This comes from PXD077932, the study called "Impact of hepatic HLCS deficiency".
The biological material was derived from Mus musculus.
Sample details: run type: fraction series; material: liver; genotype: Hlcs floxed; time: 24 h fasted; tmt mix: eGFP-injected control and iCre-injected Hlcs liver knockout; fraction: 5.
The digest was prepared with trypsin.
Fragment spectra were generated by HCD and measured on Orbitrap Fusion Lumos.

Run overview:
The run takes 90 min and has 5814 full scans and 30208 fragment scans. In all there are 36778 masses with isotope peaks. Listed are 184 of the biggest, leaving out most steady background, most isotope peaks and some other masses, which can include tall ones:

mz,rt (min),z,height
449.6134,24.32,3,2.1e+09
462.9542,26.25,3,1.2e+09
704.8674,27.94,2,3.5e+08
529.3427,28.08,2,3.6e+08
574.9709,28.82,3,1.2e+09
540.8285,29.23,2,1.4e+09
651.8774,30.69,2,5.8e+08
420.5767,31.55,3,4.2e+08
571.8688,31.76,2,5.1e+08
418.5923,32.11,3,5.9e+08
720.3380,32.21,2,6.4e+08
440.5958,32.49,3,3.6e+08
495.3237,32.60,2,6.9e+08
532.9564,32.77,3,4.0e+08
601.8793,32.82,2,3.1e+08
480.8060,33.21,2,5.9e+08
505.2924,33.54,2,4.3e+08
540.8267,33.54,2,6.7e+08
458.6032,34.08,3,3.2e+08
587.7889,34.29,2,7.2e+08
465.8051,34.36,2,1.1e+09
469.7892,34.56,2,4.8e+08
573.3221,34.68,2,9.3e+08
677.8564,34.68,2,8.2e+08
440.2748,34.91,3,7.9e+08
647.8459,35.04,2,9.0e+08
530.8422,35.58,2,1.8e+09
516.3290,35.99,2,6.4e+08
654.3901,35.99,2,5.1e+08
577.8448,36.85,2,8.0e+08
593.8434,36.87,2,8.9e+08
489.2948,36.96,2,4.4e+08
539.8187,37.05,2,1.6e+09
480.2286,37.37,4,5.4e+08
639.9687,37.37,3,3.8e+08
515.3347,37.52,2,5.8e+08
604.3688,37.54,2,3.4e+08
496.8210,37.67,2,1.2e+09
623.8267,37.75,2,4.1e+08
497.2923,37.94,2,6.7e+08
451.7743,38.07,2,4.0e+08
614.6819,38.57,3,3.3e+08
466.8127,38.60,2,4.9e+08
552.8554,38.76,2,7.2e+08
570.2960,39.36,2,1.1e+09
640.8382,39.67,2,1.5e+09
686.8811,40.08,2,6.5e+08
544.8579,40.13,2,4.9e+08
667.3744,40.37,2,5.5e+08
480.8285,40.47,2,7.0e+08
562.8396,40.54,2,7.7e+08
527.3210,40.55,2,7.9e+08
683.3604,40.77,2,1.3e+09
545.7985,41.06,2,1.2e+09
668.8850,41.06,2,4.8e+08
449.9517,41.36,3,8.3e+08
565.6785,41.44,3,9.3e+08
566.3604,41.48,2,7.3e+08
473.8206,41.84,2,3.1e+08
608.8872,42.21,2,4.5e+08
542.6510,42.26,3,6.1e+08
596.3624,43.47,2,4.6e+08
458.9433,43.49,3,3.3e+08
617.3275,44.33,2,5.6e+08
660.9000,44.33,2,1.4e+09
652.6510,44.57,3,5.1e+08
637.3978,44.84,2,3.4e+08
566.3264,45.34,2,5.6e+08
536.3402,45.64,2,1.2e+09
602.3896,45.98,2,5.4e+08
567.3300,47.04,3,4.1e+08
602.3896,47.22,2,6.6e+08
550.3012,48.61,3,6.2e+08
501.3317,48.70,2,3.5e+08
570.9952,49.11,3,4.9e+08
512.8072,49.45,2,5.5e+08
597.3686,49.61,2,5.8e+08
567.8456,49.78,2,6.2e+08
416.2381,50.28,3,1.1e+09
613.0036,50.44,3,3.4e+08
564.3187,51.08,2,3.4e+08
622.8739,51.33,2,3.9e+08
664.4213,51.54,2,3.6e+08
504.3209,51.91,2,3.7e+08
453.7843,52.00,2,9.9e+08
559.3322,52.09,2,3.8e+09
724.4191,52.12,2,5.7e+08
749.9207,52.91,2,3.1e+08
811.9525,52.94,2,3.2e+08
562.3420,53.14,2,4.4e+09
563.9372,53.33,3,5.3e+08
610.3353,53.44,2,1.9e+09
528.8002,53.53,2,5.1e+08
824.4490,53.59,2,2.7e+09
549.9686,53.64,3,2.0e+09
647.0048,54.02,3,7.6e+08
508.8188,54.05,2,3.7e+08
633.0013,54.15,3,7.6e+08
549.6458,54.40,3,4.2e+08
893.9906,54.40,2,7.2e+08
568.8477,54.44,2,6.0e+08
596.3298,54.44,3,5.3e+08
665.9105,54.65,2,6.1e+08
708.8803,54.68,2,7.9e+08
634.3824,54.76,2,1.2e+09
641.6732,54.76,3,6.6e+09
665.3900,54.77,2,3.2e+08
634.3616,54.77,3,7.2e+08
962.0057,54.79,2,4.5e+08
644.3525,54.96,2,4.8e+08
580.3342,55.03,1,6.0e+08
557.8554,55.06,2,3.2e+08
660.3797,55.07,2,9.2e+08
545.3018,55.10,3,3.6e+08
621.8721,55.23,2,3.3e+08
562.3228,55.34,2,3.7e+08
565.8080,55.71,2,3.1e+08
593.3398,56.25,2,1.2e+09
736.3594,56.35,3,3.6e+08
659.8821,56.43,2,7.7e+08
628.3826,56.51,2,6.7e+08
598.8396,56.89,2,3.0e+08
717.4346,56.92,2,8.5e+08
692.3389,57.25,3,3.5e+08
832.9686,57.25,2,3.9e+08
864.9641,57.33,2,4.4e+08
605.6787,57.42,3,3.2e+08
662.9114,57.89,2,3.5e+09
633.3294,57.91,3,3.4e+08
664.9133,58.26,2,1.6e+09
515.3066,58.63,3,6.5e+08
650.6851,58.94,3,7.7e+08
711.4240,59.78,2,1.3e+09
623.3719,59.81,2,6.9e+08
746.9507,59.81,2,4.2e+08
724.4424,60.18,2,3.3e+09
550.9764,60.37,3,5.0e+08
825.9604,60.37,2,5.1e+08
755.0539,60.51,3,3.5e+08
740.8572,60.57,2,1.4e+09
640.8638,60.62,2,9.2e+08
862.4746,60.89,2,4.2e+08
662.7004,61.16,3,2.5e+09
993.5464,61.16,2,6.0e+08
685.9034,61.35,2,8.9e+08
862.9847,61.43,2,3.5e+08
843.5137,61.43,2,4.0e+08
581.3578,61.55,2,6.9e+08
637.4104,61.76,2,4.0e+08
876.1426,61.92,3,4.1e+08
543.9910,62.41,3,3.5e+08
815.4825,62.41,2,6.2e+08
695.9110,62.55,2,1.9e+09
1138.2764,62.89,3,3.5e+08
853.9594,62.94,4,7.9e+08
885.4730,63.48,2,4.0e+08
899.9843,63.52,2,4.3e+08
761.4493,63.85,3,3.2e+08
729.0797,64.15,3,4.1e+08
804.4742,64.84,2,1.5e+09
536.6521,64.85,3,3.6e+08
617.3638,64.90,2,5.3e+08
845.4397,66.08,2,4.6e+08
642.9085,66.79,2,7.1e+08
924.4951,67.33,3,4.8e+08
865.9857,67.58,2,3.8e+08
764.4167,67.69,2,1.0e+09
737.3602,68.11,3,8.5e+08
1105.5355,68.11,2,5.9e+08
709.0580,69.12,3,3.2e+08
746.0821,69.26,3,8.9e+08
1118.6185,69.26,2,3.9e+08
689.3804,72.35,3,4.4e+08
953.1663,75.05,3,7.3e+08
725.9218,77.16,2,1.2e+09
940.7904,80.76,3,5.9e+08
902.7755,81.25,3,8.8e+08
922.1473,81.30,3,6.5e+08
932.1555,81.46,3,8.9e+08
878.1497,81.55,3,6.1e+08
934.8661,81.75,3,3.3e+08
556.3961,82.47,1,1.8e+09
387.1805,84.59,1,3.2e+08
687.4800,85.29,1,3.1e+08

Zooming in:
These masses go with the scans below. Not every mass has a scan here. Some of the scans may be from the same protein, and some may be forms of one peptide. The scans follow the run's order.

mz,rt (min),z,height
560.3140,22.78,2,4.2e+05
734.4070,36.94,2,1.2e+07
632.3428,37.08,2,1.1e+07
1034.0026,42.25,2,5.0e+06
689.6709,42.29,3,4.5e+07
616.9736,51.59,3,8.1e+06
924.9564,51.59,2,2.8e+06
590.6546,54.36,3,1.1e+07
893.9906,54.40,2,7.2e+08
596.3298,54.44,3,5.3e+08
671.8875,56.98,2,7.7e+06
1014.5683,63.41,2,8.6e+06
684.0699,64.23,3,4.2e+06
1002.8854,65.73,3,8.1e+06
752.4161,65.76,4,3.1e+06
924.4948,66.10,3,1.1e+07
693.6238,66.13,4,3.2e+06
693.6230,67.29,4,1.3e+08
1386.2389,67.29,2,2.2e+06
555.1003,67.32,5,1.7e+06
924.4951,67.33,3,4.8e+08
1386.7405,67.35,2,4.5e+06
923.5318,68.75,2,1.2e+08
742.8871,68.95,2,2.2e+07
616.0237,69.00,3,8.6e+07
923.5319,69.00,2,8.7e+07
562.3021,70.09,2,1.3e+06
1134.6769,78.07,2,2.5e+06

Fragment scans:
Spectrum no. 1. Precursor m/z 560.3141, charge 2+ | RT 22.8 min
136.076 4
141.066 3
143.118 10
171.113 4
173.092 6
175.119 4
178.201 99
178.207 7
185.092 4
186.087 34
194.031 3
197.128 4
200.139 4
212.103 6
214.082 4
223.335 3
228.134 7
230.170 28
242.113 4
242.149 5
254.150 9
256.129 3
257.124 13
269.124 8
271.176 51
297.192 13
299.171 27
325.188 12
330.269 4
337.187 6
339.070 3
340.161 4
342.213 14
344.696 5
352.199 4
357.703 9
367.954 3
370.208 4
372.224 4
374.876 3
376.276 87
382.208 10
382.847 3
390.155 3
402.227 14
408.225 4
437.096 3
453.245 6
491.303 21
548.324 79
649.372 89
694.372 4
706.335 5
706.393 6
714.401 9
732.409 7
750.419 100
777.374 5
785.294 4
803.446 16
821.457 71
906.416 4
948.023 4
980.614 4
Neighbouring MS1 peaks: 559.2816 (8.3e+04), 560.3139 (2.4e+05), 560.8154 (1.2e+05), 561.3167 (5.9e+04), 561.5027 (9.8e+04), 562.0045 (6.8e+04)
Assignments: 750.419 -> y5, 649.372 -> y4, 376.276 -> y1, 548.324 -> y3, 821.457 -> y6, 271.176 -> a4, 186.087 -> b3, 230.170 -> cleaved tag, 299.171 -> b4, 491.303 -> y2, 803.446 -> y6-H2O, 402.227 -> y6-H2O++, 342.213 -> a5, 143.118 -> int GL-CO, 228.134 -> int GGL, 732.409 -> y5-H2O, 173.092 -> int AT, 453.245 -> b6-H2O, 242.149 -> int GLA, 370.208 -> b5, 171.113 -> int GL, 352.199 -> b5-H2O
Match: AGGLATTGDK(tmt)
Estimated confidence: 0.99
From: Fructose-1,6-bisphosphatase 1 (Fbp1, Q9QXD6)

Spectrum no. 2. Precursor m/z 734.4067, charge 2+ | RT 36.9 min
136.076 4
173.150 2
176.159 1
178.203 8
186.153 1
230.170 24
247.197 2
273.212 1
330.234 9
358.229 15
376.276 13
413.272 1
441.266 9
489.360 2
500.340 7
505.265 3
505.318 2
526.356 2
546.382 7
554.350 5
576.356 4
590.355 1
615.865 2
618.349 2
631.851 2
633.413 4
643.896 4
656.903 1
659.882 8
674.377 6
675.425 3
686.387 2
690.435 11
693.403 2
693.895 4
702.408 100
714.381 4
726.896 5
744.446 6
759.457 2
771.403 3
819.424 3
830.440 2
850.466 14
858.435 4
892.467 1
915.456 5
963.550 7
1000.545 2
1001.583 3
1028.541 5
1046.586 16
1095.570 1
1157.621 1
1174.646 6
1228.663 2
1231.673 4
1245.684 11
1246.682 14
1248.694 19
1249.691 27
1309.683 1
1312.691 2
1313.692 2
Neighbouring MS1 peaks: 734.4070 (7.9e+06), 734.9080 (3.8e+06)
Assignments: 702.408 -> prec-CH4SO++, 230.170 -> cleaved tag, 1046.586 -> y8-CH4SO, 358.229 -> b1, 850.466 -> y6, 376.276 -> y1, 690.435 -> y5, 330.234 -> a1, 441.266 -> b2-CH4SO, 963.550 -> y7, 546.382 -> y3, 915.456 -> b7-CH4SO, 554.350 -> b3-CH4SO, 1028.541 -> b8-CH4SO, 714.381 -> b4-CH4SO, 858.435 -> b6-CH4SO, 633.413 -> y4, 505.265 -> b2, 771.403 -> b5-CH4SO, 489.360 -> y2, 618.349 -> b3, 590.355 -> a3
Match: (tmt)-QM(ox)IC(cam)GSGLK(tmt)
Estimated confidence: 0.99
From: Acetyl-CoA acetyltransferase, cytosolic (Acat2, Q8CAY6)

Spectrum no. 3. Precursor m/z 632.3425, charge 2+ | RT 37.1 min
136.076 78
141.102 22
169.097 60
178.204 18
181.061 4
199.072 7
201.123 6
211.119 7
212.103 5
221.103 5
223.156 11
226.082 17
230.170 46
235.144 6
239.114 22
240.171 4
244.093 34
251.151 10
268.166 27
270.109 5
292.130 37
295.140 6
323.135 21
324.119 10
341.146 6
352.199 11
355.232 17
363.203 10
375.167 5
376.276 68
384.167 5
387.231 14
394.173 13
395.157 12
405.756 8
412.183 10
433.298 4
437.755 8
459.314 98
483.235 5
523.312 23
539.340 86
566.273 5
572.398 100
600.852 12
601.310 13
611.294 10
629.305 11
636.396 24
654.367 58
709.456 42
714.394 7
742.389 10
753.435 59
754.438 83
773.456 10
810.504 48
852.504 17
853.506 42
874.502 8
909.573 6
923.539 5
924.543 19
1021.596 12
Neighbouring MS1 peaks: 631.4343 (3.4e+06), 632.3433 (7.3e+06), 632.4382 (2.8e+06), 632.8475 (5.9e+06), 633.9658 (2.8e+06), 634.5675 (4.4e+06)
Assignments: 539.340 -> y2, 136.076 -> imm Y, 376.276 -> y1, 753.435 -> y4, 654.367 -> y3, 230.170 -> cleaved tag, 244.093 -> b2, 268.166 -> int PAV, 323.135 -> b3-H2O, 226.082 -> b2-H2O, 852.504 -> y5, 394.173 -> b4-H2O, 395.157 -> b4-NH3, 412.183 -> b4, 324.119 -> b3-NH3, 341.146 -> b3, 923.539 -> y6
Match: ENPAVVDYK(tmt)
Estimated confidence: 0.99
From: Complement component C6 (C6, E9Q6D8)

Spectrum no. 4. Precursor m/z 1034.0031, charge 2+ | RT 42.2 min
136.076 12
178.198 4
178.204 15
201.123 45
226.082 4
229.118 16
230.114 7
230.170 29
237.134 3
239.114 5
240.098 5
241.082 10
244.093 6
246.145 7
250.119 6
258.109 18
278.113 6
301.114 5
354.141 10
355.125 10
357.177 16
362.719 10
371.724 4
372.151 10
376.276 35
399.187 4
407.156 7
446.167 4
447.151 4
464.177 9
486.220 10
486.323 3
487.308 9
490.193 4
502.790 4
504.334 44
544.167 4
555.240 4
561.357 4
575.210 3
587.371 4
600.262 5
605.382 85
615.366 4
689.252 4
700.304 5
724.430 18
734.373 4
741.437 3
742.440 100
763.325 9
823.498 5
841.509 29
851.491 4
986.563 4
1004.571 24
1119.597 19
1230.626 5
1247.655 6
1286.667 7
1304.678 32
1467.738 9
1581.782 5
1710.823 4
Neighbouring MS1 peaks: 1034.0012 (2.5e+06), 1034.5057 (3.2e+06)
Assignments: 742.440 -> y4, 605.382 -> y3, 201.123 -> a2, 504.334 -> y2, 376.276 -> y1, 1304.678 -> y9, 841.509 -> y5, 230.170 -> cleaved tag, 1004.571 -> y6, 1119.597 -> y7, 724.430 -> y4-H2O, 258.109 -> int QE, 357.177 -> b3, 229.118 -> b2, 136.076 -> imm Y, 372.151 -> int QEN, 486.220 -> b4, 354.141 -> int QEN-H2O, 487.308 -> y2-NH3, 1467.738 -> y10, 464.177 -> int ENYG, 763.325 -> b6, 1286.667 -> y9-H2O, 407.156 -> int ENY, 230.114 -> int TQ, 1247.655 -> y8, 278.113 -> int NY, 244.093 -> int EN, 250.119 -> int NY-CO, 1581.782 -> y11, 240.098 -> int QE-H2O, 301.114 -> int GQD, 239.114 -> int HT, 823.498 -> y5-H2O, 600.262 -> b5, 1230.626 -> y8-NH3, 734.373 -> y10++, 587.371 -> y3-H2O, 226.082 -> int EN-H2O, 1710.823 -> y12, 986.563 -> y6-H2O, 237.134 -> int VH, 486.323 -> y2-H2O
Match: DIQENYGQDYVHTQK(tmt)
Estimated confidence: 0.99
From: Estradiol 17-beta-dehydrogenase 2 (Hsd17b2, P51658)

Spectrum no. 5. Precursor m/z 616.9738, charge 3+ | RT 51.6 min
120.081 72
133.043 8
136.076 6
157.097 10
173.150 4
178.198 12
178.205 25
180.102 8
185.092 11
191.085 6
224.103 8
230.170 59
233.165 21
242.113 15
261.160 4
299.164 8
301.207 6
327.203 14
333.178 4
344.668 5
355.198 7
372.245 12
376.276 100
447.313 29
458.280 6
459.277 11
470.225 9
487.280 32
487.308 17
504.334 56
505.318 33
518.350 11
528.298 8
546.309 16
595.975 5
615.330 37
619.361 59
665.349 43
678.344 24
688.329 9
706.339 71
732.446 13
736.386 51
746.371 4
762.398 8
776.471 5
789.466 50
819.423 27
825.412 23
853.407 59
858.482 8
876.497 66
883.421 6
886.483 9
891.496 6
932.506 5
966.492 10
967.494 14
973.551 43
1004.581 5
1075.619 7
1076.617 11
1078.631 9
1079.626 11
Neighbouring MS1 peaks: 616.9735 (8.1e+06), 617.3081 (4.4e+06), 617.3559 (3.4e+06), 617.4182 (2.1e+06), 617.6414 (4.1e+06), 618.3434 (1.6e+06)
Assignments: 376.276 -> y1, 120.081 -> imm F, 706.339 -> b5, 230.170 -> cleaved tag, 853.407 -> b6, 736.386 -> y4, 665.349 -> y3, 505.318 -> y2, 819.423 -> y5-CH4SO, 678.344 -> a5, 825.412 -> a6, 487.308 -> y2-H2O, 546.309 -> b4, 372.245 -> b2, 459.277 -> b3, 966.492 -> b7, 688.329 -> b5-H2O, 528.298 -> b4-H2O, 133.043 -> imm C(cam), 883.421 -> y5, 301.207 -> b1, 932.506 -> y6-CH4SO, 333.178 -> y3++
Match: (tmt)-AASSC(cam)FLM(ox)AC(cam)EK(tmt)
Estimated confidence: 0.99
From: Cytochrome c oxidase assembly factor 7 (Coa7, Q921H9)

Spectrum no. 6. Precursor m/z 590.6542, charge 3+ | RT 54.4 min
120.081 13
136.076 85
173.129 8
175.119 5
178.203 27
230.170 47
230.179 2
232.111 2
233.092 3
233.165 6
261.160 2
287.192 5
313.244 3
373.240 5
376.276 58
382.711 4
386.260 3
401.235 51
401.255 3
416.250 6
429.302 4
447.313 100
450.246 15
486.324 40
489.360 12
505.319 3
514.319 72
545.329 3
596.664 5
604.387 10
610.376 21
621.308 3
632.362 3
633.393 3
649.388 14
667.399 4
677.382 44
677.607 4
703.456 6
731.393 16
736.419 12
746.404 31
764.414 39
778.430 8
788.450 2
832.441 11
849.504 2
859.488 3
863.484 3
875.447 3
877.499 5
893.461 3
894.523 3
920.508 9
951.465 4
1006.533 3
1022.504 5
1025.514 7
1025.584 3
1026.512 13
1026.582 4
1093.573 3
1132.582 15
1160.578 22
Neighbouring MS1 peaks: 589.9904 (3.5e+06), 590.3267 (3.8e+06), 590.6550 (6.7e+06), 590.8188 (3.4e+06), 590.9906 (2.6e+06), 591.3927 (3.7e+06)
Assignments: 447.313 -> y2, 136.076 -> imm Y, 514.319 -> b3, 376.276 -> y1, 401.235 -> b2, 230.170 -> cleaved tag, 677.382 -> b4, 486.324 -> a3, 764.414 -> b5, 746.404 -> b5-H2O, 1160.578 -> b9, 610.376 -> y3, 1132.582 -> a9, 649.388 -> y4-H2O, 736.419 -> a5, 778.430 -> y5-H2O, 877.499 -> b6, 373.240 -> a2, 287.192 -> b1, 667.399 -> y4, 429.302 -> y2-H2O, 1093.573 -> y8, 859.488 -> b6-H2O, 893.461 -> y6, 875.447 -> y6-H2O, 1006.533 -> y7, 849.504 -> a6
Match: (tmt)-GNIYSLN(-nh3)EGYAK(tmt)
Estimated confidence: 0.75
Runners-up: other, probability 0.25
From: Fructose-1,6-bisphosphatase 1 (Fbp1, Q9QXD6), if the peptide is right

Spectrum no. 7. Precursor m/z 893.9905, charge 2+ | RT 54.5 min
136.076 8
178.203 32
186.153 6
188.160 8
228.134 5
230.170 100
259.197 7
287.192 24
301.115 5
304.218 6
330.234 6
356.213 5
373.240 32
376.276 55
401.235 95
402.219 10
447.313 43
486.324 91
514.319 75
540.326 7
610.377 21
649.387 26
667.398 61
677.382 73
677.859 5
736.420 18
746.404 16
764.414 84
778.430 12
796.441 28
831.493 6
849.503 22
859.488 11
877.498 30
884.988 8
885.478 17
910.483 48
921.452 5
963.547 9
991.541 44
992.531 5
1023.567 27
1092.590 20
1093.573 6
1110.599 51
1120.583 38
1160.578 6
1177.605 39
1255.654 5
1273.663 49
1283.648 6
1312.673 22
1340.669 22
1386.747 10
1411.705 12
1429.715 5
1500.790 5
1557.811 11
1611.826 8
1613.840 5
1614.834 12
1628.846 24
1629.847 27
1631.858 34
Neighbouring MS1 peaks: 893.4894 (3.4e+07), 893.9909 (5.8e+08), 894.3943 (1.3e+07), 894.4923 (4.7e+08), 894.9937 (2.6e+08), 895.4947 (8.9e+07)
Assignments: 230.170 -> cleaved tag, 401.235 -> b2, 486.324 -> a3, 764.414 -> b5, 514.319 -> b3, 677.382 -> b4, 667.398 -> y4, 376.276 -> y1, 1110.599 -> y8, 1273.663 -> y9, 910.483 -> y6, 991.541 -> b7, 447.313 -> y2, 1177.605 -> b9, 1120.583 -> b8, 373.240 -> a2, 877.498 -> b6, 796.441 -> y5, 1023.567 -> y7, 649.387 -> y4-H2O, 287.192 -> b1, 849.503 -> a6, 1312.673 -> a10, 1340.669 -> b10, 610.377 -> y3, 1092.590 -> y8-H2O, 736.420 -> a5, 885.478 -> prec-NH3++, 746.404 -> b5-H2O, 1411.705 -> b11, 778.430 -> y5-H2O, 859.488 -> b6-H2O, 1386.747 -> y10, 963.547 -> a7, 136.076 -> imm Y, 884.988 -> prec-H2O++, 259.197 -> a1, 1093.573 -> y8-NH3, 1160.578 -> b9-NH3, 1500.790 -> y11, 228.134 -> int NI, 301.115 -> int NEG, 1255.654 -> y9-H2O
Match: (tmt)-GNIYSLNEGYAK(tmt)
Estimated confidence: 0.99
From: Fructose-1,6-bisphosphatase 1 (Fbp1, Q9QXD6)

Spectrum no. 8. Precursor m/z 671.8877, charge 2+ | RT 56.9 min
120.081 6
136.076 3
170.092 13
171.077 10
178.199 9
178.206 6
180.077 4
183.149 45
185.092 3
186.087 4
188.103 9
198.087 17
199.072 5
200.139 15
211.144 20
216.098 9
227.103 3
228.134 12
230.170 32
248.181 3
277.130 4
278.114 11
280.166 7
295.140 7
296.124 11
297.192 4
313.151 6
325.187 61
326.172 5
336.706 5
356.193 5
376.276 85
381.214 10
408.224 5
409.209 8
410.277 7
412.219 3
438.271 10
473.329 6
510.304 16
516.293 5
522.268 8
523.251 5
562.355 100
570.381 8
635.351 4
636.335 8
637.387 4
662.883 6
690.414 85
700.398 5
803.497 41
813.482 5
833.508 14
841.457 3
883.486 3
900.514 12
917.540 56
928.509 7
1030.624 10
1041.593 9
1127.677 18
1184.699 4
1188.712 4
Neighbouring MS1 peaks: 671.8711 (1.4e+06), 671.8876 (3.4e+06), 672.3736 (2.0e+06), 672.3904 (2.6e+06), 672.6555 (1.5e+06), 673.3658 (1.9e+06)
Assignments: 562.355 -> y2, 690.414 -> y3, 376.276 -> y1, 325.187 -> int PIN, 917.540 -> y5, 183.149 -> int PI-CO, 803.497 -> y4, 230.170 -> cleaved tag, 211.144 -> int PI, 1127.677 -> y7, 198.087 -> b2-H2O, 200.139 -> int IN-CO, 900.514 -> y5-NH3, 228.134 -> int IN, 296.124 -> b3-NH3, 1030.624 -> y6, 438.271 -> int PINI, 216.098 -> b2, 188.103 -> a2, 522.268 -> b5-H2O, 636.335 -> b6-NH3, 409.209 -> b4-NH3, 295.140 -> b3-H2O, 662.883 -> prec-H2O++, 313.151 -> b3, 523.251 -> b5-NH3, 356.193 -> int NIQ, 408.224 -> b4-H2O, 199.072 -> b2-NH3, 635.351 -> b6-H2O, 185.092 -> int SP, 412.219 -> int SPIN
Match: QSPINIQWK(tmt)
Estimated confidence: 0.99
From: Carbonic anhydrase 5A, mitochondrial (Ca5a, P23589)

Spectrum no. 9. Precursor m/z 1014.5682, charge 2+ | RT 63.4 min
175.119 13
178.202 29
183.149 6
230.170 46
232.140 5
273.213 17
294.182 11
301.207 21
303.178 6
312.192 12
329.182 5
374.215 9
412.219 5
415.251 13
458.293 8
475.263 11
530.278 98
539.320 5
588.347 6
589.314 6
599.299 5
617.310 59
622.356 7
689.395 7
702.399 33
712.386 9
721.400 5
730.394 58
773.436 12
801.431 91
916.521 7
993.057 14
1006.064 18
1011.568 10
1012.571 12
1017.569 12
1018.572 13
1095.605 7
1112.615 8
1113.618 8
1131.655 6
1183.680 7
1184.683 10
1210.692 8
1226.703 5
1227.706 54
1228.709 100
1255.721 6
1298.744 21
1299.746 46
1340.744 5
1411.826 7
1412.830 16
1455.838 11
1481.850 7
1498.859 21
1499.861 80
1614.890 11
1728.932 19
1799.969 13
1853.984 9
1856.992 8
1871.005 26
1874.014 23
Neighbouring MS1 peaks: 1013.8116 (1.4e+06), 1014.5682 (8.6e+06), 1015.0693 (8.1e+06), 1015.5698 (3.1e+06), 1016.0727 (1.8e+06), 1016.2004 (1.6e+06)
Assignments: 530.278 -> b3, 801.431 -> b6, 617.310 -> b4, 730.394 -> b5, 1227.706 -> y12, 230.170 -> cleaved tag, 702.399 -> a5, 301.207 -> b1, 1298.744 -> y13, 1498.859 -> y15, 1006.064 -> prec-NH3++, 273.213 -> a1, 1018.572 -> y10 isotope, 415.251 -> b2, 175.119 -> y1, 1017.569 -> y10, 312.192 -> int PIT, 1012.571 -> b8 isotope, 773.436 -> a6, 294.182 -> int PIT-H2O, 475.263 -> y5, 1011.568 -> b8, 712.386 -> b5-H2O, 374.215 -> y4, 1113.618 -> y11-NH3, 1112.615 -> b9, 689.395 -> y7, 916.521 -> y9, 1411.826 -> y14, 588.347 -> y6, 303.178 -> y3, 589.314 -> a4, 232.140 -> y2, 539.320 -> int PITLN, 599.299 -> b4-H2O, 329.182 -> int TLN
Match: (tmt)-ANDSLAPITLNTITAAGR
Estimated confidence: 0.99
From: Electron transfer flavoprotein subunit alpha, mitochondrial (Etfa, Q99LC5)

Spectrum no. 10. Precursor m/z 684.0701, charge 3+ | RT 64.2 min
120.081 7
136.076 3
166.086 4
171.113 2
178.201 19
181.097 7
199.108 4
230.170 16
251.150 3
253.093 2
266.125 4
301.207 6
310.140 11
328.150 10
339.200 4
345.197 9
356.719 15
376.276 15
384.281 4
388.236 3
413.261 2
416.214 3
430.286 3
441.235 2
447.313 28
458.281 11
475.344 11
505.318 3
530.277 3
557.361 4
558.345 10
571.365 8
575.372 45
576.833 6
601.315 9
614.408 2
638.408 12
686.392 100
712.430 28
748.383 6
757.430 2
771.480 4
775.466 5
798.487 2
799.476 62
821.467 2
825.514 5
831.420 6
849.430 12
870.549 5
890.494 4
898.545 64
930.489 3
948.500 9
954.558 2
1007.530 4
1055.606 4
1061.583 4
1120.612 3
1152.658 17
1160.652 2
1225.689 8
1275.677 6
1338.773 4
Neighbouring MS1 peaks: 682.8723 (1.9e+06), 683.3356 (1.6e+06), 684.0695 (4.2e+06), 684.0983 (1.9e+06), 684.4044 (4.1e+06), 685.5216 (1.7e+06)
Assignments: 686.392 -> b4, 898.545 -> b6, 799.476 -> b5, 575.372 -> y3, 447.313 -> y2, 712.430 -> y4, 1152.658 -> y8, 230.170 -> cleaved tag, 356.719 -> y4++, 310.140 -> int PTE-H2O, 458.281 -> b2, 328.150 -> int PTE, 558.345 -> y3-NH3, 345.197 -> b1, 1225.689 -> b9, 571.365 -> b3, 181.097 -> int PT-H2O, 576.833 -> y8++, 825.514 -> y5, 870.549 -> a6, 557.361 -> y3-H2O, 199.108 -> int PT, 1338.773 -> b10, 1055.606 -> y7, 771.480 -> a5, 266.125 -> int HQ, 430.286 -> a2, 251.150 -> int IH, 413.261 -> y5++, 441.235 -> int PTEI, 171.113 -> int PT-CO, 954.558 -> y6
Match: (tmt)-DILDIVPTEIHQK(tmt)A
Estimated confidence: 0.99
From: Fructose-1,6-bisphosphatase 1 (Fbp1, Q9QXD6)

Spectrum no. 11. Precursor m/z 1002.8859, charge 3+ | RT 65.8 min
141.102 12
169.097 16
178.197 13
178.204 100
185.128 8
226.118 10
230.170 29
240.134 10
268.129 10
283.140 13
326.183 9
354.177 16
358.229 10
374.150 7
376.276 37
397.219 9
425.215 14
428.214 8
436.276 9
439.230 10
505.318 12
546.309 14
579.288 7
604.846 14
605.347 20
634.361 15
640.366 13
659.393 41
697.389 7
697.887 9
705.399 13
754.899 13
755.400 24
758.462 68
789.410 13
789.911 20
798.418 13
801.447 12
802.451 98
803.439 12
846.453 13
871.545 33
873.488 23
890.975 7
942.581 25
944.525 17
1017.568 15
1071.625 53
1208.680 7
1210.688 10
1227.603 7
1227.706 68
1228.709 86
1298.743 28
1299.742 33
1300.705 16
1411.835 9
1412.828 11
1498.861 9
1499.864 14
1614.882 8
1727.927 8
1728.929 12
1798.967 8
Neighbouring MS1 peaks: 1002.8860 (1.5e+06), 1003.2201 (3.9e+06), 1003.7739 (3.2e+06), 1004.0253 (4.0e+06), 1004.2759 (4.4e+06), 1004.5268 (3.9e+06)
Against scan 9, the neutral mass is about 978.51 Da heavier. Shared peaks include that scan's y10, y12, y13, y14 and y15.
Assignments: 1228.709 -> y12 isotope, 758.462 -> b5, 1227.706 -> y12, 1071.625 -> b8, 659.393 -> b4, 871.545 -> b6, 1299.742 -> y13 isotope, 230.170 -> cleaved tag, 1298.743 -> y13, 942.581 -> b7, 605.347 -> y12-H2O++, 789.911 -> b13-H2O++ isotope, 169.097 -> int AP, 1017.568 -> y10, 546.309 -> b3, 1499.864 -> y15 isotope, 604.846 -> b9++, 798.418 -> b13++, 754.899 -> b12++, 640.366 -> b10++, 789.410 -> b13-H2O++, 141.102 -> int AP-CO, 803.439 -> y8, 1728.929 -> y17 isotope, 1412.828 -> y14 isotope, 358.229 -> b1, 1210.688 -> y12-NH3, 697.887 -> b11++ isotope, 1411.835 -> y14, 1498.861 -> y15, 1727.927 -> y17, 1798.967 -> y18, 185.128 -> int IA, 1208.680 -> b9, 890.975 -> y18-H2O++, 697.389 -> b11++
Match: (tmt)-QSTLVIAEHANDSLAPITLNTITAAGR
Estimated confidence: 0.99
From: Electron transfer flavoprotein subunit alpha, mitochondrial (Etfa, Q99LC5)

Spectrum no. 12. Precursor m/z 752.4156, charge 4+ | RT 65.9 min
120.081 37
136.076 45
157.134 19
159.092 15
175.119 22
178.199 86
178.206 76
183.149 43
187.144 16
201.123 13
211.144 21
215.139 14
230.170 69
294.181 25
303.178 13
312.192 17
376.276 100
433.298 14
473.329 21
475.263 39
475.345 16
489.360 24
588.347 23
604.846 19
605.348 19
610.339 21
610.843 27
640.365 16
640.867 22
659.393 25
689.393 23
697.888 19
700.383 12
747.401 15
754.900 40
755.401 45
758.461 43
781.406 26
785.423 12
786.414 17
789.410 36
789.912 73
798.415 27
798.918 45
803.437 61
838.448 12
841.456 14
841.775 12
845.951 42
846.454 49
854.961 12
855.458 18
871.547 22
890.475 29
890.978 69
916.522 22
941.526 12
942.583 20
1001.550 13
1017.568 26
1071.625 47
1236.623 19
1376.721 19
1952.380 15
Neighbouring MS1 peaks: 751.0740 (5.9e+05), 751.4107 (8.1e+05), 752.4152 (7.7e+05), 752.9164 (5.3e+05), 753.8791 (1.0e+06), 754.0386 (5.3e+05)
Same neutral mass as scan 11, at another charge and at about the same time. Shared peaks include scan 11's b7, b8, b9++, b10++, b12++, b13++, y8 and y10.
Assignments: 890.978 -> y18-H2O++, 230.170 -> cleaved tag, 803.437 -> y8, 846.454 -> b14-H2O++ isotope, 1071.625 -> b8, 755.401 -> b12++ isotope, 798.918 -> b13++ isotope, 183.149 -> int PI-CO, 758.461 -> b5, 845.951 -> b14-H2O++, 754.900 -> b12++, 475.263 -> y5, 789.410 -> b13-H2O++, 890.475 -> b15++, 798.415 -> b13++, 1017.568 -> y10, 294.181 -> int PIT-H2O, 659.393 -> b4, 588.347 -> y6, 689.393 -> y7, 640.867 -> y13-H2O++, 175.119 -> y1, 916.522 -> y9, 871.547 -> b6, 211.144 -> int PI, 942.583 -> b7, 605.348 -> y12-H2O++, 604.846 -> b9++, 855.458 -> y17-H2O++, 312.192 -> int PIT, 786.414 -> y8-NH3, 187.144 -> int TL-CO, 640.365 -> b10++, 215.139 -> int TL, 303.178 -> y3, 201.123 -> int SL, 854.961 -> b14++, 785.423 -> y8-H2O
Match: (tmt)-QSTLVIAEHANDSLAPITLNTITAAGR
Estimated confidence: 0.99
From: Electron transfer flavoprotein subunit alpha, mitochondrial (Etfa, Q99LC5)

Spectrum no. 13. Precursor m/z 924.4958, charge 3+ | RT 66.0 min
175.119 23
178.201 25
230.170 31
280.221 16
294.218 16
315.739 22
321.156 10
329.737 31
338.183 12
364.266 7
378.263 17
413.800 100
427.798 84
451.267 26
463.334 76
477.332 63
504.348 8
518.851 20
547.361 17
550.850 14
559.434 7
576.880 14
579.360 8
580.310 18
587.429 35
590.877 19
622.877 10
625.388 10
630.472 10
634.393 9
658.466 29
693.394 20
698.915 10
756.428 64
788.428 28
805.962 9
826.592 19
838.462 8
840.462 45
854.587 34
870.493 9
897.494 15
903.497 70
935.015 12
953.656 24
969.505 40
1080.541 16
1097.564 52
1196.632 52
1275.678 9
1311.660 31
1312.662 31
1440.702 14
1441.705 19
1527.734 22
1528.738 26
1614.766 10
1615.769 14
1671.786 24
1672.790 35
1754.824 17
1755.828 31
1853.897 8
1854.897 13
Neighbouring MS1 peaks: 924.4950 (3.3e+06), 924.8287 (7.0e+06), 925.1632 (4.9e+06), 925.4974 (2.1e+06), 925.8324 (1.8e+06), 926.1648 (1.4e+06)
Assignments: 427.798 -> b4++, 477.332 -> b5++, 1196.632 -> y9, 1097.564 -> y8, 840.462 -> y6, 969.505 -> y7, 1672.790 -> y14 isotope, 587.429 -> b1, 854.587 -> b4, 329.737 -> b2++, 230.170 -> cleaved tag, 1755.828 -> y15-CH4SO isotope, 1312.662 -> y10 isotope, 1311.660 -> y10, 658.466 -> b2, 788.428 -> b11++, 1528.738 -> y12 isotope, 451.267 -> y3, 1671.786 -> y14, 953.656 -> b5, 175.119 -> y1, 1527.734 -> y12, 693.394 -> y5, 826.592 -> a4, 1441.705 -> y11 isotope, 580.310 -> y4, 1754.824 -> y15-CH4SO, 378.263 -> b3++, 294.218 -> b1++, 1080.541 -> y8-NH3, 1440.702 -> y11, 1615.769 -> y13 isotope, 550.850 -> b6++, 1854.897 -> y16-CH4SO isotope, 338.183 -> y2, 622.877 -> b8++, 1614.766 -> y13, 630.472 -> a2, 321.156 -> y2-NH3, 579.360 -> b7++, 1853.897 -> y16-CH4SO, 559.434 -> a1
Match: (tmt)-K(tmt)APVVM(ox)GSSEDVQEFLEIYR
Estimated confidence: 0.99
From: Fructose-1,6-bisphosphatase 1 (Fbp1, Q9QXD6)

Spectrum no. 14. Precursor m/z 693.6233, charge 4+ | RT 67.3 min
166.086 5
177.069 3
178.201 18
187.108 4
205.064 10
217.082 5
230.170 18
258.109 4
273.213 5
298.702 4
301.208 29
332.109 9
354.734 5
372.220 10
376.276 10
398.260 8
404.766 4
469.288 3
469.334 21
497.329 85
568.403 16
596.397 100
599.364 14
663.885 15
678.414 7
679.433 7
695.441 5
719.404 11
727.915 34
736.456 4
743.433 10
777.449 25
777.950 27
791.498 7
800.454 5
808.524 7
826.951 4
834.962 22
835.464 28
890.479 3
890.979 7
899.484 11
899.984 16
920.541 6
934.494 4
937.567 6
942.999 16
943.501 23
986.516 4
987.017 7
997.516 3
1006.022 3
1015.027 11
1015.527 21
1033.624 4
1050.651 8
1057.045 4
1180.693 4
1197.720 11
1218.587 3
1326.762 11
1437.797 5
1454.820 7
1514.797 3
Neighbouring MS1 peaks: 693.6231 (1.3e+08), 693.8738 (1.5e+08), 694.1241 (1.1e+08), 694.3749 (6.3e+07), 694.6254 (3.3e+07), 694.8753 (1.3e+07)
Assignments: 596.397 -> b4, 497.329 -> b3, 727.915 -> y9++, 301.208 -> b1, 835.464 -> y11++ isotope, 777.950 -> y10++ isotope, 777.449 -> y10++, 943.501 -> y13++ isotope, 834.962 -> y11++, 1015.527 -> y15++ isotope, 469.334 -> a3, 230.170 -> cleaved tag, 942.999 -> y13++, 899.984 -> y12++ isotope, 568.403 -> a4, 663.885 -> y8++, 599.364 -> y7++, 1197.720 -> y7, 1326.762 -> y8, 899.484 -> y12++, 1015.027 -> y15++, 719.404 -> y9-NH3++, 205.064 -> int M(ox)G, 743.433 -> b5, 376.276 -> y1, 332.109 -> int SED, 1050.651 -> y6, 398.260 -> b2, 1454.820 -> y9, 890.979 -> y12-NH3++, 679.433 -> b5-CH4SO, 678.414 -> y3-NH3, 791.498 -> y4-NH3, 987.017 -> y14++ isotope, 808.524 -> y4, 937.567 -> y5, 920.541 -> y5-NH3, 800.454 -> b6, 1437.797 -> y9-NH3, 273.213 -> a1, 217.082 -> int SE, 695.441 -> y3, 986.516 -> y14++, 404.766 -> y4++, 1180.693 -> y7-NH3, 258.109 -> int QE, 934.494 -> y13-NH3++, 1033.624 -> y6-NH3, 736.456 -> b6-CH4SO, 469.288 -> y5++, 890.479 -> y12-H2O++, 177.069 -> int M(ox)G-CO, 1006.022 -> y15-H2O++, 1218.587 -> b10
Match: (tmt)-APVVM(ox)GSSEDVQEFLEIYRK(tmt)
Estimated confidence: 0.99
From: Fructose-1,6-bisphosphatase 1 (Fbp1, Q9QXD6)

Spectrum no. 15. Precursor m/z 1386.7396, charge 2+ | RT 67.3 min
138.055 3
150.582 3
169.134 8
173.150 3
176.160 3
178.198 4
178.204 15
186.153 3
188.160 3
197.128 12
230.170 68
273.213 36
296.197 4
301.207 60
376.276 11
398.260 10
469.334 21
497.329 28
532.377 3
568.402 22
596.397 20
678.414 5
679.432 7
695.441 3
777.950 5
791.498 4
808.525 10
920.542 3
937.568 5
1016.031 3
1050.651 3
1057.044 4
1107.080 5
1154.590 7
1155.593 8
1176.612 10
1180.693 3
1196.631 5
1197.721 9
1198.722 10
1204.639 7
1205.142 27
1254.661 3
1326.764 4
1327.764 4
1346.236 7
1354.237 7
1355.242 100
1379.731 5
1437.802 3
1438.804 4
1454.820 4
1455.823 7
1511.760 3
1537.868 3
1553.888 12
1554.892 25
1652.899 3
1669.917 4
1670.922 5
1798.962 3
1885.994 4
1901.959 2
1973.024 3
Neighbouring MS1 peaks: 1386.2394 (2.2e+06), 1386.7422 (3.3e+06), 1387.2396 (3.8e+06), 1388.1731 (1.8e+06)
Assignments: 230.170 -> cleaved tag, 301.207 -> b1, 273.213 -> a1, 497.329 -> b3, 1554.892 -> y10 isotope, 568.402 -> a4, 469.334 -> a3, 596.397 -> b4, 1553.888 -> y10, 376.276 -> y1, 808.525 -> y4, 1198.722 -> y7 isotope, 398.260 -> b2, 1197.721 -> y7, 1155.593 -> b10-CH4SO isotope, 1455.823 -> y9 isotope, 679.432 -> b5-CH4SO, 1354.237 -> prec-CH4SO++, 1154.590 -> b10-CH4SO, 937.568 -> y5, 678.414 -> y3-NH3, 1327.764 -> y8 isotope, 1454.820 -> y9, 296.197 -> int PVV, 791.498 -> y4-NH3, 1326.764 -> y8, 1438.804 -> y9-NH3 isotope, 695.441 -> y3, 1180.693 -> y7-NH3, 1437.802 -> y9-NH3, 1050.651 -> y6, 920.542 -> y5-NH3, 532.377 -> y2
Match: (tmt)-APVVM(ox)GSSEDVQEFLEIYRK(tmt) via the M+1 peak
Estimated confidence: 0.95
From: Fructose-1,6-bisphosphatase 1 (Fbp1, Q9QXD6)

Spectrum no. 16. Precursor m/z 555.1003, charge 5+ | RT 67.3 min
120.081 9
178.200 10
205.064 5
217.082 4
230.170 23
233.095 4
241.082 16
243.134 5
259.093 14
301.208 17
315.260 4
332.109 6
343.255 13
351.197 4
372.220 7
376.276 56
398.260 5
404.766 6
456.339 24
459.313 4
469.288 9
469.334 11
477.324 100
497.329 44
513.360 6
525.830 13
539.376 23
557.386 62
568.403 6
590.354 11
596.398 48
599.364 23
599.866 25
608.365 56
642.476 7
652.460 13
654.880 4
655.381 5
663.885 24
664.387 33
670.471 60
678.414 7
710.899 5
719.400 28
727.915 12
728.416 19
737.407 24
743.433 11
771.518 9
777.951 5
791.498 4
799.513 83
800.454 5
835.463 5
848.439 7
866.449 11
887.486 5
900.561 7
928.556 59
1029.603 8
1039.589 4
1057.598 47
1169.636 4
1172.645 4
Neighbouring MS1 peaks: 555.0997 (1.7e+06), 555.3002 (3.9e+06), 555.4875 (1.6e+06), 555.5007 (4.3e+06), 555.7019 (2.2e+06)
Same neutral mass as scan 14, in a different charge state and at about the same time. Shared peaks include that scan's b5, b6, y1, y4++, y5++, y7++, y8++ and y9++.
Assignments: 376.276 -> y1, 596.398 -> b4, 497.329 -> b3, 664.387 -> y8++ isotope, 719.400 -> y9-NH3++, 599.866 -> y7++ isotope, 663.885 -> y8++, 230.170 -> cleaved tag, 599.364 -> y7++, 728.416 -> y9++ isotope, 301.208 -> b1, 525.830 -> y6++, 727.915 -> y9++, 469.334 -> a3, 590.354 -> y7-H2O++, 743.433 -> b5, 469.288 -> y5++, 120.081 -> imm F, 678.414 -> y3-NH3, 332.109 -> int SED, 404.766 -> y4++, 568.403 -> a4, 398.260 -> b2, 887.486 -> b7, 800.454 -> b6, 655.381 -> y8-H2O++ isotope, 791.498 -> y4-NH3, 654.880 -> y8-H2O++
Match: (tmt)-APVVM(ox)GSSEDVQEFLEIYRK(tmt)
Estimated confidence: 0.99
From: Fructose-1,6-bisphosphatase 1 (Fbp1, Q9QXD6)
Likely co-fragmented peptide: (tmt)-LITLEEEMTK(tmt), 3+, precursor 555.66. Ions: 456.339 -> b2, 477.324 -> y2, 557.386 -> b3, 608.365 -> y3, 670.471 -> b4, 737.407 -> y4, 799.513 -> b5, 866.449 -> y5, 928.556 -> b6, 1057.598 -> b7

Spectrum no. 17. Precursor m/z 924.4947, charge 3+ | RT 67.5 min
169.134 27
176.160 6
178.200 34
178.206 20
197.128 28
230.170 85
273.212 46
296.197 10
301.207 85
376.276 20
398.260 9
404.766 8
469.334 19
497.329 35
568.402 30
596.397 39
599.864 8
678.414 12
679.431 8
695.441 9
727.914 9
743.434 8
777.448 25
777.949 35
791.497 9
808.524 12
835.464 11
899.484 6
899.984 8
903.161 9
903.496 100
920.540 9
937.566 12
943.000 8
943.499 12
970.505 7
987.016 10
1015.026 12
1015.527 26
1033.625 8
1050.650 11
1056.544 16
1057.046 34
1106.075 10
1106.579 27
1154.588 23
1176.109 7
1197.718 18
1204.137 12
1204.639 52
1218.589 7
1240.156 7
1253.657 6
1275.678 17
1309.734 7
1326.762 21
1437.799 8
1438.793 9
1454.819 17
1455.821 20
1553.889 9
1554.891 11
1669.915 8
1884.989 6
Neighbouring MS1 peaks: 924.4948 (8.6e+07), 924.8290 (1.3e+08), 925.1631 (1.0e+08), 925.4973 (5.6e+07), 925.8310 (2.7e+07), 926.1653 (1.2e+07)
The same neutral mass as scan 14, in a different charge state and at about the same time. Recurring here: scan 14's y7, y8, y9, y9++, y10++, y12++, y13++ and y15++.
Assignments: 230.170 -> cleaved tag, 301.207 -> b1, 273.212 -> a1, 596.397 -> b4, 497.329 -> b3, 777.949 -> y10++ isotope, 568.402 -> a4, 197.128 -> int PV, 169.134 -> int PV-CO, 1015.527 -> y15++ isotope, 777.448 -> y10++, 1154.588 -> b10-CH4SO, 1326.762 -> y8, 376.276 -> y1, 1455.821 -> y9 isotope, 469.334 -> a3, 1197.718 -> y7, 1454.819 -> y9, 1015.026 -> y15++, 678.414 -> y3-NH3, 943.499 -> y13++ isotope, 937.566 -> y5, 808.524 -> y4, 1050.650 -> y6, 1554.891 -> y10 isotope, 296.197 -> int PVV, 903.161 -> prec-CH4SO+++, 1553.889 -> y10, 727.914 -> y9++, 1438.793 -> y9-NH3 isotope, 920.540 -> y5-NH3, 398.260 -> b2, 695.441 -> y3, 791.497 -> y4-NH3, 899.984 -> y12++ isotope, 1033.625 -> y6-NH3, 404.766 -> y4++, 743.434 -> b5, 943.000 -> y13++, 1437.799 -> y9-NH3, 679.431 -> b5-CH4SO, 1218.589 -> b10, 1309.734 -> y8-NH3, 1884.989 -> y13, 899.484 -> y12++, 1253.657 -> b11-CH4SO
Match: (tmt)-APVVM(ox)GSSEDVQEFLEIYRK(tmt)
Estimated confidence: 0.99
From: Fructose-1,6-bisphosphatase 1 (Fbp1, Q9QXD6)

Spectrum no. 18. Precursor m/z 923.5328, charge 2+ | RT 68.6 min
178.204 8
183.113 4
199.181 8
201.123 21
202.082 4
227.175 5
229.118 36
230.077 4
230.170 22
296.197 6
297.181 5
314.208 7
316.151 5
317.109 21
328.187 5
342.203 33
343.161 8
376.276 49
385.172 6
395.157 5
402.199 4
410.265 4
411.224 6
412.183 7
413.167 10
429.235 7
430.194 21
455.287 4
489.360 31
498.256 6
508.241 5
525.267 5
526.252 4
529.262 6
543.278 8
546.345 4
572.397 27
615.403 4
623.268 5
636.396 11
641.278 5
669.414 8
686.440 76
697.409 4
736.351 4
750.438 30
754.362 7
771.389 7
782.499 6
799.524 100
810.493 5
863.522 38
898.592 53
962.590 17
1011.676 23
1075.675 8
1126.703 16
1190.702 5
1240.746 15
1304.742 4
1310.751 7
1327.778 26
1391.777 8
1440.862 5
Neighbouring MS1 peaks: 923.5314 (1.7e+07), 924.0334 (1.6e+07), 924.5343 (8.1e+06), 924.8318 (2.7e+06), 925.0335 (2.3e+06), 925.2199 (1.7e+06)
Assignments: 799.524 -> y5-CH4SO, 686.440 -> y4-CH4SO, 898.592 -> y6-CH4SO, 376.276 -> y1, 863.522 -> y5, 229.118 -> b2, 342.203 -> b3, 489.360 -> y2, 750.438 -> y4, 572.397 -> y3-CH4SO, 1327.778 -> y10-CH4SO, 1011.676 -> y7-CH4SO, 230.170 -> cleaved tag, 430.194 -> int LSND, 201.123 -> a2, 317.109 -> int SND, 962.590 -> y6, 1126.703 -> y8-CH4SO, 1240.746 -> y9-CH4SO, 636.396 -> y3, 343.161 -> int NDL, 1391.777 -> y10, 1075.675 -> y7, 771.389 -> b7, 314.208 -> a3, 754.362 -> b7-NH3, 429.235 -> int DILS, 1190.702 -> y8, 1440.862 -> y11-CH4SO, 328.187 -> int DLV, 1304.742 -> y9, 455.287 -> b4
Match: LDILSNDLVINM(ox)LK(tmt)
Estimated confidence: 0.99
From: Fructose-1,6-bisphosphatase 1 (Fbp1, Q9QXD6)

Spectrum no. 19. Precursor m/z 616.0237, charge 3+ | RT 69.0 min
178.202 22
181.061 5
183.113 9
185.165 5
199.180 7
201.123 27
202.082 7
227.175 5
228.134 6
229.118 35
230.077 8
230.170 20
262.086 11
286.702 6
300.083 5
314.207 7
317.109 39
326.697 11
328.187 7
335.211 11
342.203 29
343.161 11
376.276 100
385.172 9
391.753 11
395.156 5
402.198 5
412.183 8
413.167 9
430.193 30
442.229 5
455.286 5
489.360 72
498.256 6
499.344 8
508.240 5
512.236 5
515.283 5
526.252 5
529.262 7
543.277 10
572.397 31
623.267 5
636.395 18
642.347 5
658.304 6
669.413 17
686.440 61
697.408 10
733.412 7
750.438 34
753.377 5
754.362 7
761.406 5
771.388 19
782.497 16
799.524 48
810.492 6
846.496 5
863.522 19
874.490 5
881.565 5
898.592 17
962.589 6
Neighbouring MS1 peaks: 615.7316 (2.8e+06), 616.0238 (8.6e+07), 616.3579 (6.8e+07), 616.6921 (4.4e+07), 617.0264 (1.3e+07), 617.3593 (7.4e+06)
Same neutral mass as scan 18, in a different charge state and at about the same time. Shared peaks include that scan's b4, b7, y1, y2, y3, y4, y5 and y6.
Assignments: 376.276 -> y1, 489.360 -> y2, 686.440 -> y4-CH4SO, 799.524 -> y5-CH4SO, 317.109 -> int SND, 229.118 -> b2, 750.438 -> y4, 572.397 -> y3-CH4SO, 430.193 -> int LSND, 342.203 -> b3, 201.123 -> a2, 230.170 -> cleaved tag, 771.388 -> b7, 863.522 -> y5, 636.395 -> y3, 898.592 -> y6-CH4SO, 343.161 -> int NDL, 262.086 -> int NM(ox), 230.077 -> int ND, 733.412 -> y4-NH3, 202.082 -> int SN, 314.207 -> a3, 754.362 -> b7-NH3, 199.180 -> int IL-CO, 328.187 -> int DLV, 228.134 -> int IN, 962.589 -> y6, 455.286 -> b4, 846.496 -> y5-NH3, 227.175 -> int IL, 442.229 -> int NDLV, 753.377 -> b7-H2O
Match: LDILSNDLVINM(ox)LK(tmt)
Estimated confidence: 0.99
From: Fructose-1,6-bisphosphatase 1 (Fbp1, Q9QXD6)

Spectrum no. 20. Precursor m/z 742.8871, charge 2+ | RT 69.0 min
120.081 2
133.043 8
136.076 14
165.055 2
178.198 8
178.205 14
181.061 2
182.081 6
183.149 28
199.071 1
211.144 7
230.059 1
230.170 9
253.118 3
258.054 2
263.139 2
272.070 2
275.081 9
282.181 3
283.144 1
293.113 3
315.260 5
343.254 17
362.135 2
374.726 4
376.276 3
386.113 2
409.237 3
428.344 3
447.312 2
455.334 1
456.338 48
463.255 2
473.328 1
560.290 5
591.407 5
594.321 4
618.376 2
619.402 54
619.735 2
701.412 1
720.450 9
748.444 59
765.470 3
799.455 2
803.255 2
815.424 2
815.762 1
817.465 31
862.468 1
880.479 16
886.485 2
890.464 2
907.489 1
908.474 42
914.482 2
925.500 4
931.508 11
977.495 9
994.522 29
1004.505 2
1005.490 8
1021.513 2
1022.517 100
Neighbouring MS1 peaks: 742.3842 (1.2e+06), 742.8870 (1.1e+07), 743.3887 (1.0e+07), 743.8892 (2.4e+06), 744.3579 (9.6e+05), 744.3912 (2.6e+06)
Assignments: 1022.517 -> b6, 748.444 -> b4, 619.402 -> b3, 456.338 -> b2, 908.474 -> b5, 994.522 -> a6, 183.149 -> int PI-CO, 343.254 -> b1, 880.479 -> a5, 136.076 -> imm Y, 275.081 -> int C(cam)N, 720.450 -> a4, 230.170 -> cleaved tag, 133.043 -> imm C(cam), 1005.490 -> b6-NH3, 211.144 -> int PI, 182.081 -> y1, 315.260 -> a1, 591.407 -> a3, 293.113 -> int YE, 282.181 -> int PIA, 428.344 -> a2, 253.118 -> y2, 890.464 -> b5-H2O, 1004.505 -> b6-H2O, 463.255 -> y4
Match: (tmt)-LLYEC(cam)NPIAY
Estimated confidence: 0.99
From: Fructose-1,6-bisphosphatase 1 (Fbp1, Q9QXD6)

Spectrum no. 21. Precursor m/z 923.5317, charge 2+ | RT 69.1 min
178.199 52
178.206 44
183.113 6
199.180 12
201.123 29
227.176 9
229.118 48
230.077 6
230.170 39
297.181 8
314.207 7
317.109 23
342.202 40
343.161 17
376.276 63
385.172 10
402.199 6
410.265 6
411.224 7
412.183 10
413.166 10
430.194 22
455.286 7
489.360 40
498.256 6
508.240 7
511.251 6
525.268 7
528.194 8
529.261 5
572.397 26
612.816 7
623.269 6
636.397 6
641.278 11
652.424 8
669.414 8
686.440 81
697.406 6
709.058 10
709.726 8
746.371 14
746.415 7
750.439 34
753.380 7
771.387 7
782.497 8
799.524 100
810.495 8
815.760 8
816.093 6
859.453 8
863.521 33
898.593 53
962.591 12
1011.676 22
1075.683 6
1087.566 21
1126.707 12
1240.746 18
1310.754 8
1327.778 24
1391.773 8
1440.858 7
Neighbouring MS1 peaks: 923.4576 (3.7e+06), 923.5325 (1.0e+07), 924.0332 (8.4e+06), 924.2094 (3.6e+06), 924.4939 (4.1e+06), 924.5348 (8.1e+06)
The same neutral mass as scan 19, at another charge and at about the same time. The peaks in common include that scan's b4, b7, y1, y2, y3, y4, y5 and y6.
Assignments: 799.524 -> y5-CH4SO, 686.440 -> y4-CH4SO, 376.276 -> y1, 898.593 -> y6-CH4SO, 229.118 -> b2, 489.360 -> y2, 342.202 -> b3, 230.170 -> cleaved tag, 750.439 -> y4, 863.521 -> y5, 201.123 -> a2, 572.397 -> y3-CH4SO, 1327.778 -> y10-CH4SO, 317.109 -> int SND, 1011.676 -> y7-CH4SO, 430.194 -> int LSND, 1240.746 -> y9-CH4SO, 343.161 -> int NDL, 962.591 -> y6, 1126.707 -> y8-CH4SO, 1391.773 -> y10, 771.387 -> b7, 1440.858 -> y11-CH4SO, 753.380 -> b7-H2O, 314.207 -> a3, 455.286 -> b4, 636.397 -> y3, 1075.683 -> y7
Match: LDILSNDLVINM(ox)LK(tmt)
Estimated confidence: 0.99
From: Fructose-1,6-bisphosphatase 1 (Fbp1, Q9QXD6)

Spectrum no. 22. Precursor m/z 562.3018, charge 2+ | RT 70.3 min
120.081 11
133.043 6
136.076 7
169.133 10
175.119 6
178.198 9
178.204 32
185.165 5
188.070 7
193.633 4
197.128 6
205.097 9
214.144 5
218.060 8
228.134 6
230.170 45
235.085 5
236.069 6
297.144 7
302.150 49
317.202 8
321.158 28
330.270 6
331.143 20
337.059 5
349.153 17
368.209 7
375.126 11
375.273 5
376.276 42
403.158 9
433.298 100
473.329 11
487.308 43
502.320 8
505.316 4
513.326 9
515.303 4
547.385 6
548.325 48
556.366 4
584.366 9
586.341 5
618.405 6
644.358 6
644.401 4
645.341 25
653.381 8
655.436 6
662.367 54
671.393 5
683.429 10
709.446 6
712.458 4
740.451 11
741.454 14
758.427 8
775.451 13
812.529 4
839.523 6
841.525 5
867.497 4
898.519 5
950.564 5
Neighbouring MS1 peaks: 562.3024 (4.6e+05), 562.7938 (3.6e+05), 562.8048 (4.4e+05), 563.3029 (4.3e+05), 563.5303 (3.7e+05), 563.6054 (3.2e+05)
Assignments: none made
Match: unknown

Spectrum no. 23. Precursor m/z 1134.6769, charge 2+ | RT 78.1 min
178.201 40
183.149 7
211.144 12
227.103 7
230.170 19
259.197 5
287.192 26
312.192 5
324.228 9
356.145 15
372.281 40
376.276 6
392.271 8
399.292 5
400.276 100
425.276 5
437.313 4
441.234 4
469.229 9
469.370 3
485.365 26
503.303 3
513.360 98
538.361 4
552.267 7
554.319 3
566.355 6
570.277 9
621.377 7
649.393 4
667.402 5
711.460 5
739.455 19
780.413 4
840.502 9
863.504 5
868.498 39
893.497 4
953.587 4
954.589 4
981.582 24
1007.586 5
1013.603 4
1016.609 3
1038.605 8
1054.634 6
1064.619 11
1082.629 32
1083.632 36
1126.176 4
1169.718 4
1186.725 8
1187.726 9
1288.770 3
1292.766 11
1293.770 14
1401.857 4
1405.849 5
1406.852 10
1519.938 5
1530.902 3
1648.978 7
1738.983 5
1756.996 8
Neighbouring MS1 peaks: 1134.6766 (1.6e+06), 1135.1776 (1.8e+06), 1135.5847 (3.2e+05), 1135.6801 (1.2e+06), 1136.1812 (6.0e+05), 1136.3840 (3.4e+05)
Assignments: none made
Match: no peptide assigned

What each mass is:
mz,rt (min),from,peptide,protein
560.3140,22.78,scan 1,AGGLATTGDK(tmt),Fbp1
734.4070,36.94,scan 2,(tmt)-QM(ox)IC(cam)GSGLK(tmt),Acat2
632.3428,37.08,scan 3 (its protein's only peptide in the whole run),ENPAVVDYK(tmt),C6 (rests on one peptide)
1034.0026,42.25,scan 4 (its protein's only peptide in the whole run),DIQENYGQDYVHTQK(tmt),Hsd17b2 (rests on one peptide)
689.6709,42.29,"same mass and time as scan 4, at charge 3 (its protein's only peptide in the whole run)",DIQENYGQDYVHTQK(tmt),Hsd17b2 (rests on one peptide)
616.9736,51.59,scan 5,(tmt)-AASSC(cam)FLM(ox)AC(cam)EK(tmt),Coa7
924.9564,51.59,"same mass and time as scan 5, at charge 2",(tmt)-AASSC(cam)FLM(ox)AC(cam)EK(tmt),Coa7
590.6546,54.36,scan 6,(tmt)-GNIYSLN(-nh3)EGYAK(tmt) (uncertain),"Fbp1, if the peptide is right"
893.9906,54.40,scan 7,(tmt)-GNIYSLNEGYAK(tmt),Fbp1
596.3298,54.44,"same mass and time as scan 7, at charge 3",(tmt)-GNIYSLNEGYAK(tmt),Fbp1
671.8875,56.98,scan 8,QSPINIQWK(tmt),Ca5a
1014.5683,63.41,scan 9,(tmt)-ANDSLAPITLNTITAAGR,Etfa
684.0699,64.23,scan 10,(tmt)-DILDIVPTEIHQK(tmt)A,Fbp1
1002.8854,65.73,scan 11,(tmt)-QSTLVIAEHANDSLAPITLNTITAAGR,Etfa
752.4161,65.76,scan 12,(tmt)-QSTLVIAEHANDSLAPITLNTITAAGR,Etfa
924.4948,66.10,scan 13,(tmt)-K(tmt)APVVM(ox)GSSEDVQEFLEIYR,Fbp1
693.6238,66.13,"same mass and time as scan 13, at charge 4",(tmt)-K(tmt)APVVM(ox)GSSEDVQEFLEIYR,Fbp1
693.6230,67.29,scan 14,(tmt)-APVVM(ox)GSSEDVQEFLEIYRK(tmt),Fbp1
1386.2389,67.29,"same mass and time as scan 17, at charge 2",(tmt)-APVVM(ox)GSSEDVQEFLEIYRK(tmt),Fbp1
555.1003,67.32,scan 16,(tmt)-APVVM(ox)GSSEDVQEFLEIYRK(tmt),Fbp1
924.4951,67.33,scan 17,(tmt)-APVVM(ox)GSSEDVQEFLEIYRK(tmt),Fbp1
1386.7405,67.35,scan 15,(tmt)-APVVM(ox)GSSEDVQEFLEIYRK(tmt) via the M+1 peak,Fbp1
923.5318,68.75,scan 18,LDILSNDLVINM(ox)LK(tmt),Fbp1
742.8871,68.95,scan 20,(tmt)-LLYEC(cam)NPIAY,Fbp1
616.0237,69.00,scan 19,LDILSNDLVINM(ox)LK(tmt),Fbp1
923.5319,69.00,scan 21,LDILSNDLVINM(ox)LK(tmt),Fbp1
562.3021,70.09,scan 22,unassigned,-
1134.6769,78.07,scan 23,unassigned,-

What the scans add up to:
- Scans 1, 7, 10, 13, 14, 15, 16, 17, 18, 19, 20 and 21: 7 peptides of Fructose-1,6-bisphosphatase 1 (Fbp1, Q9QXD6). These scans cover residues 74-87, 207-218, 278-287 and 292-334 of its 338 residues. Scan 6 may belong here too.
- Scans 9, 11 and 12: 2 peptides of Electron transfer flavoprotein subunit alpha, mitochondrial (Etfa, Q99LC5). These scans cover residues 20-46 of its 333 residues.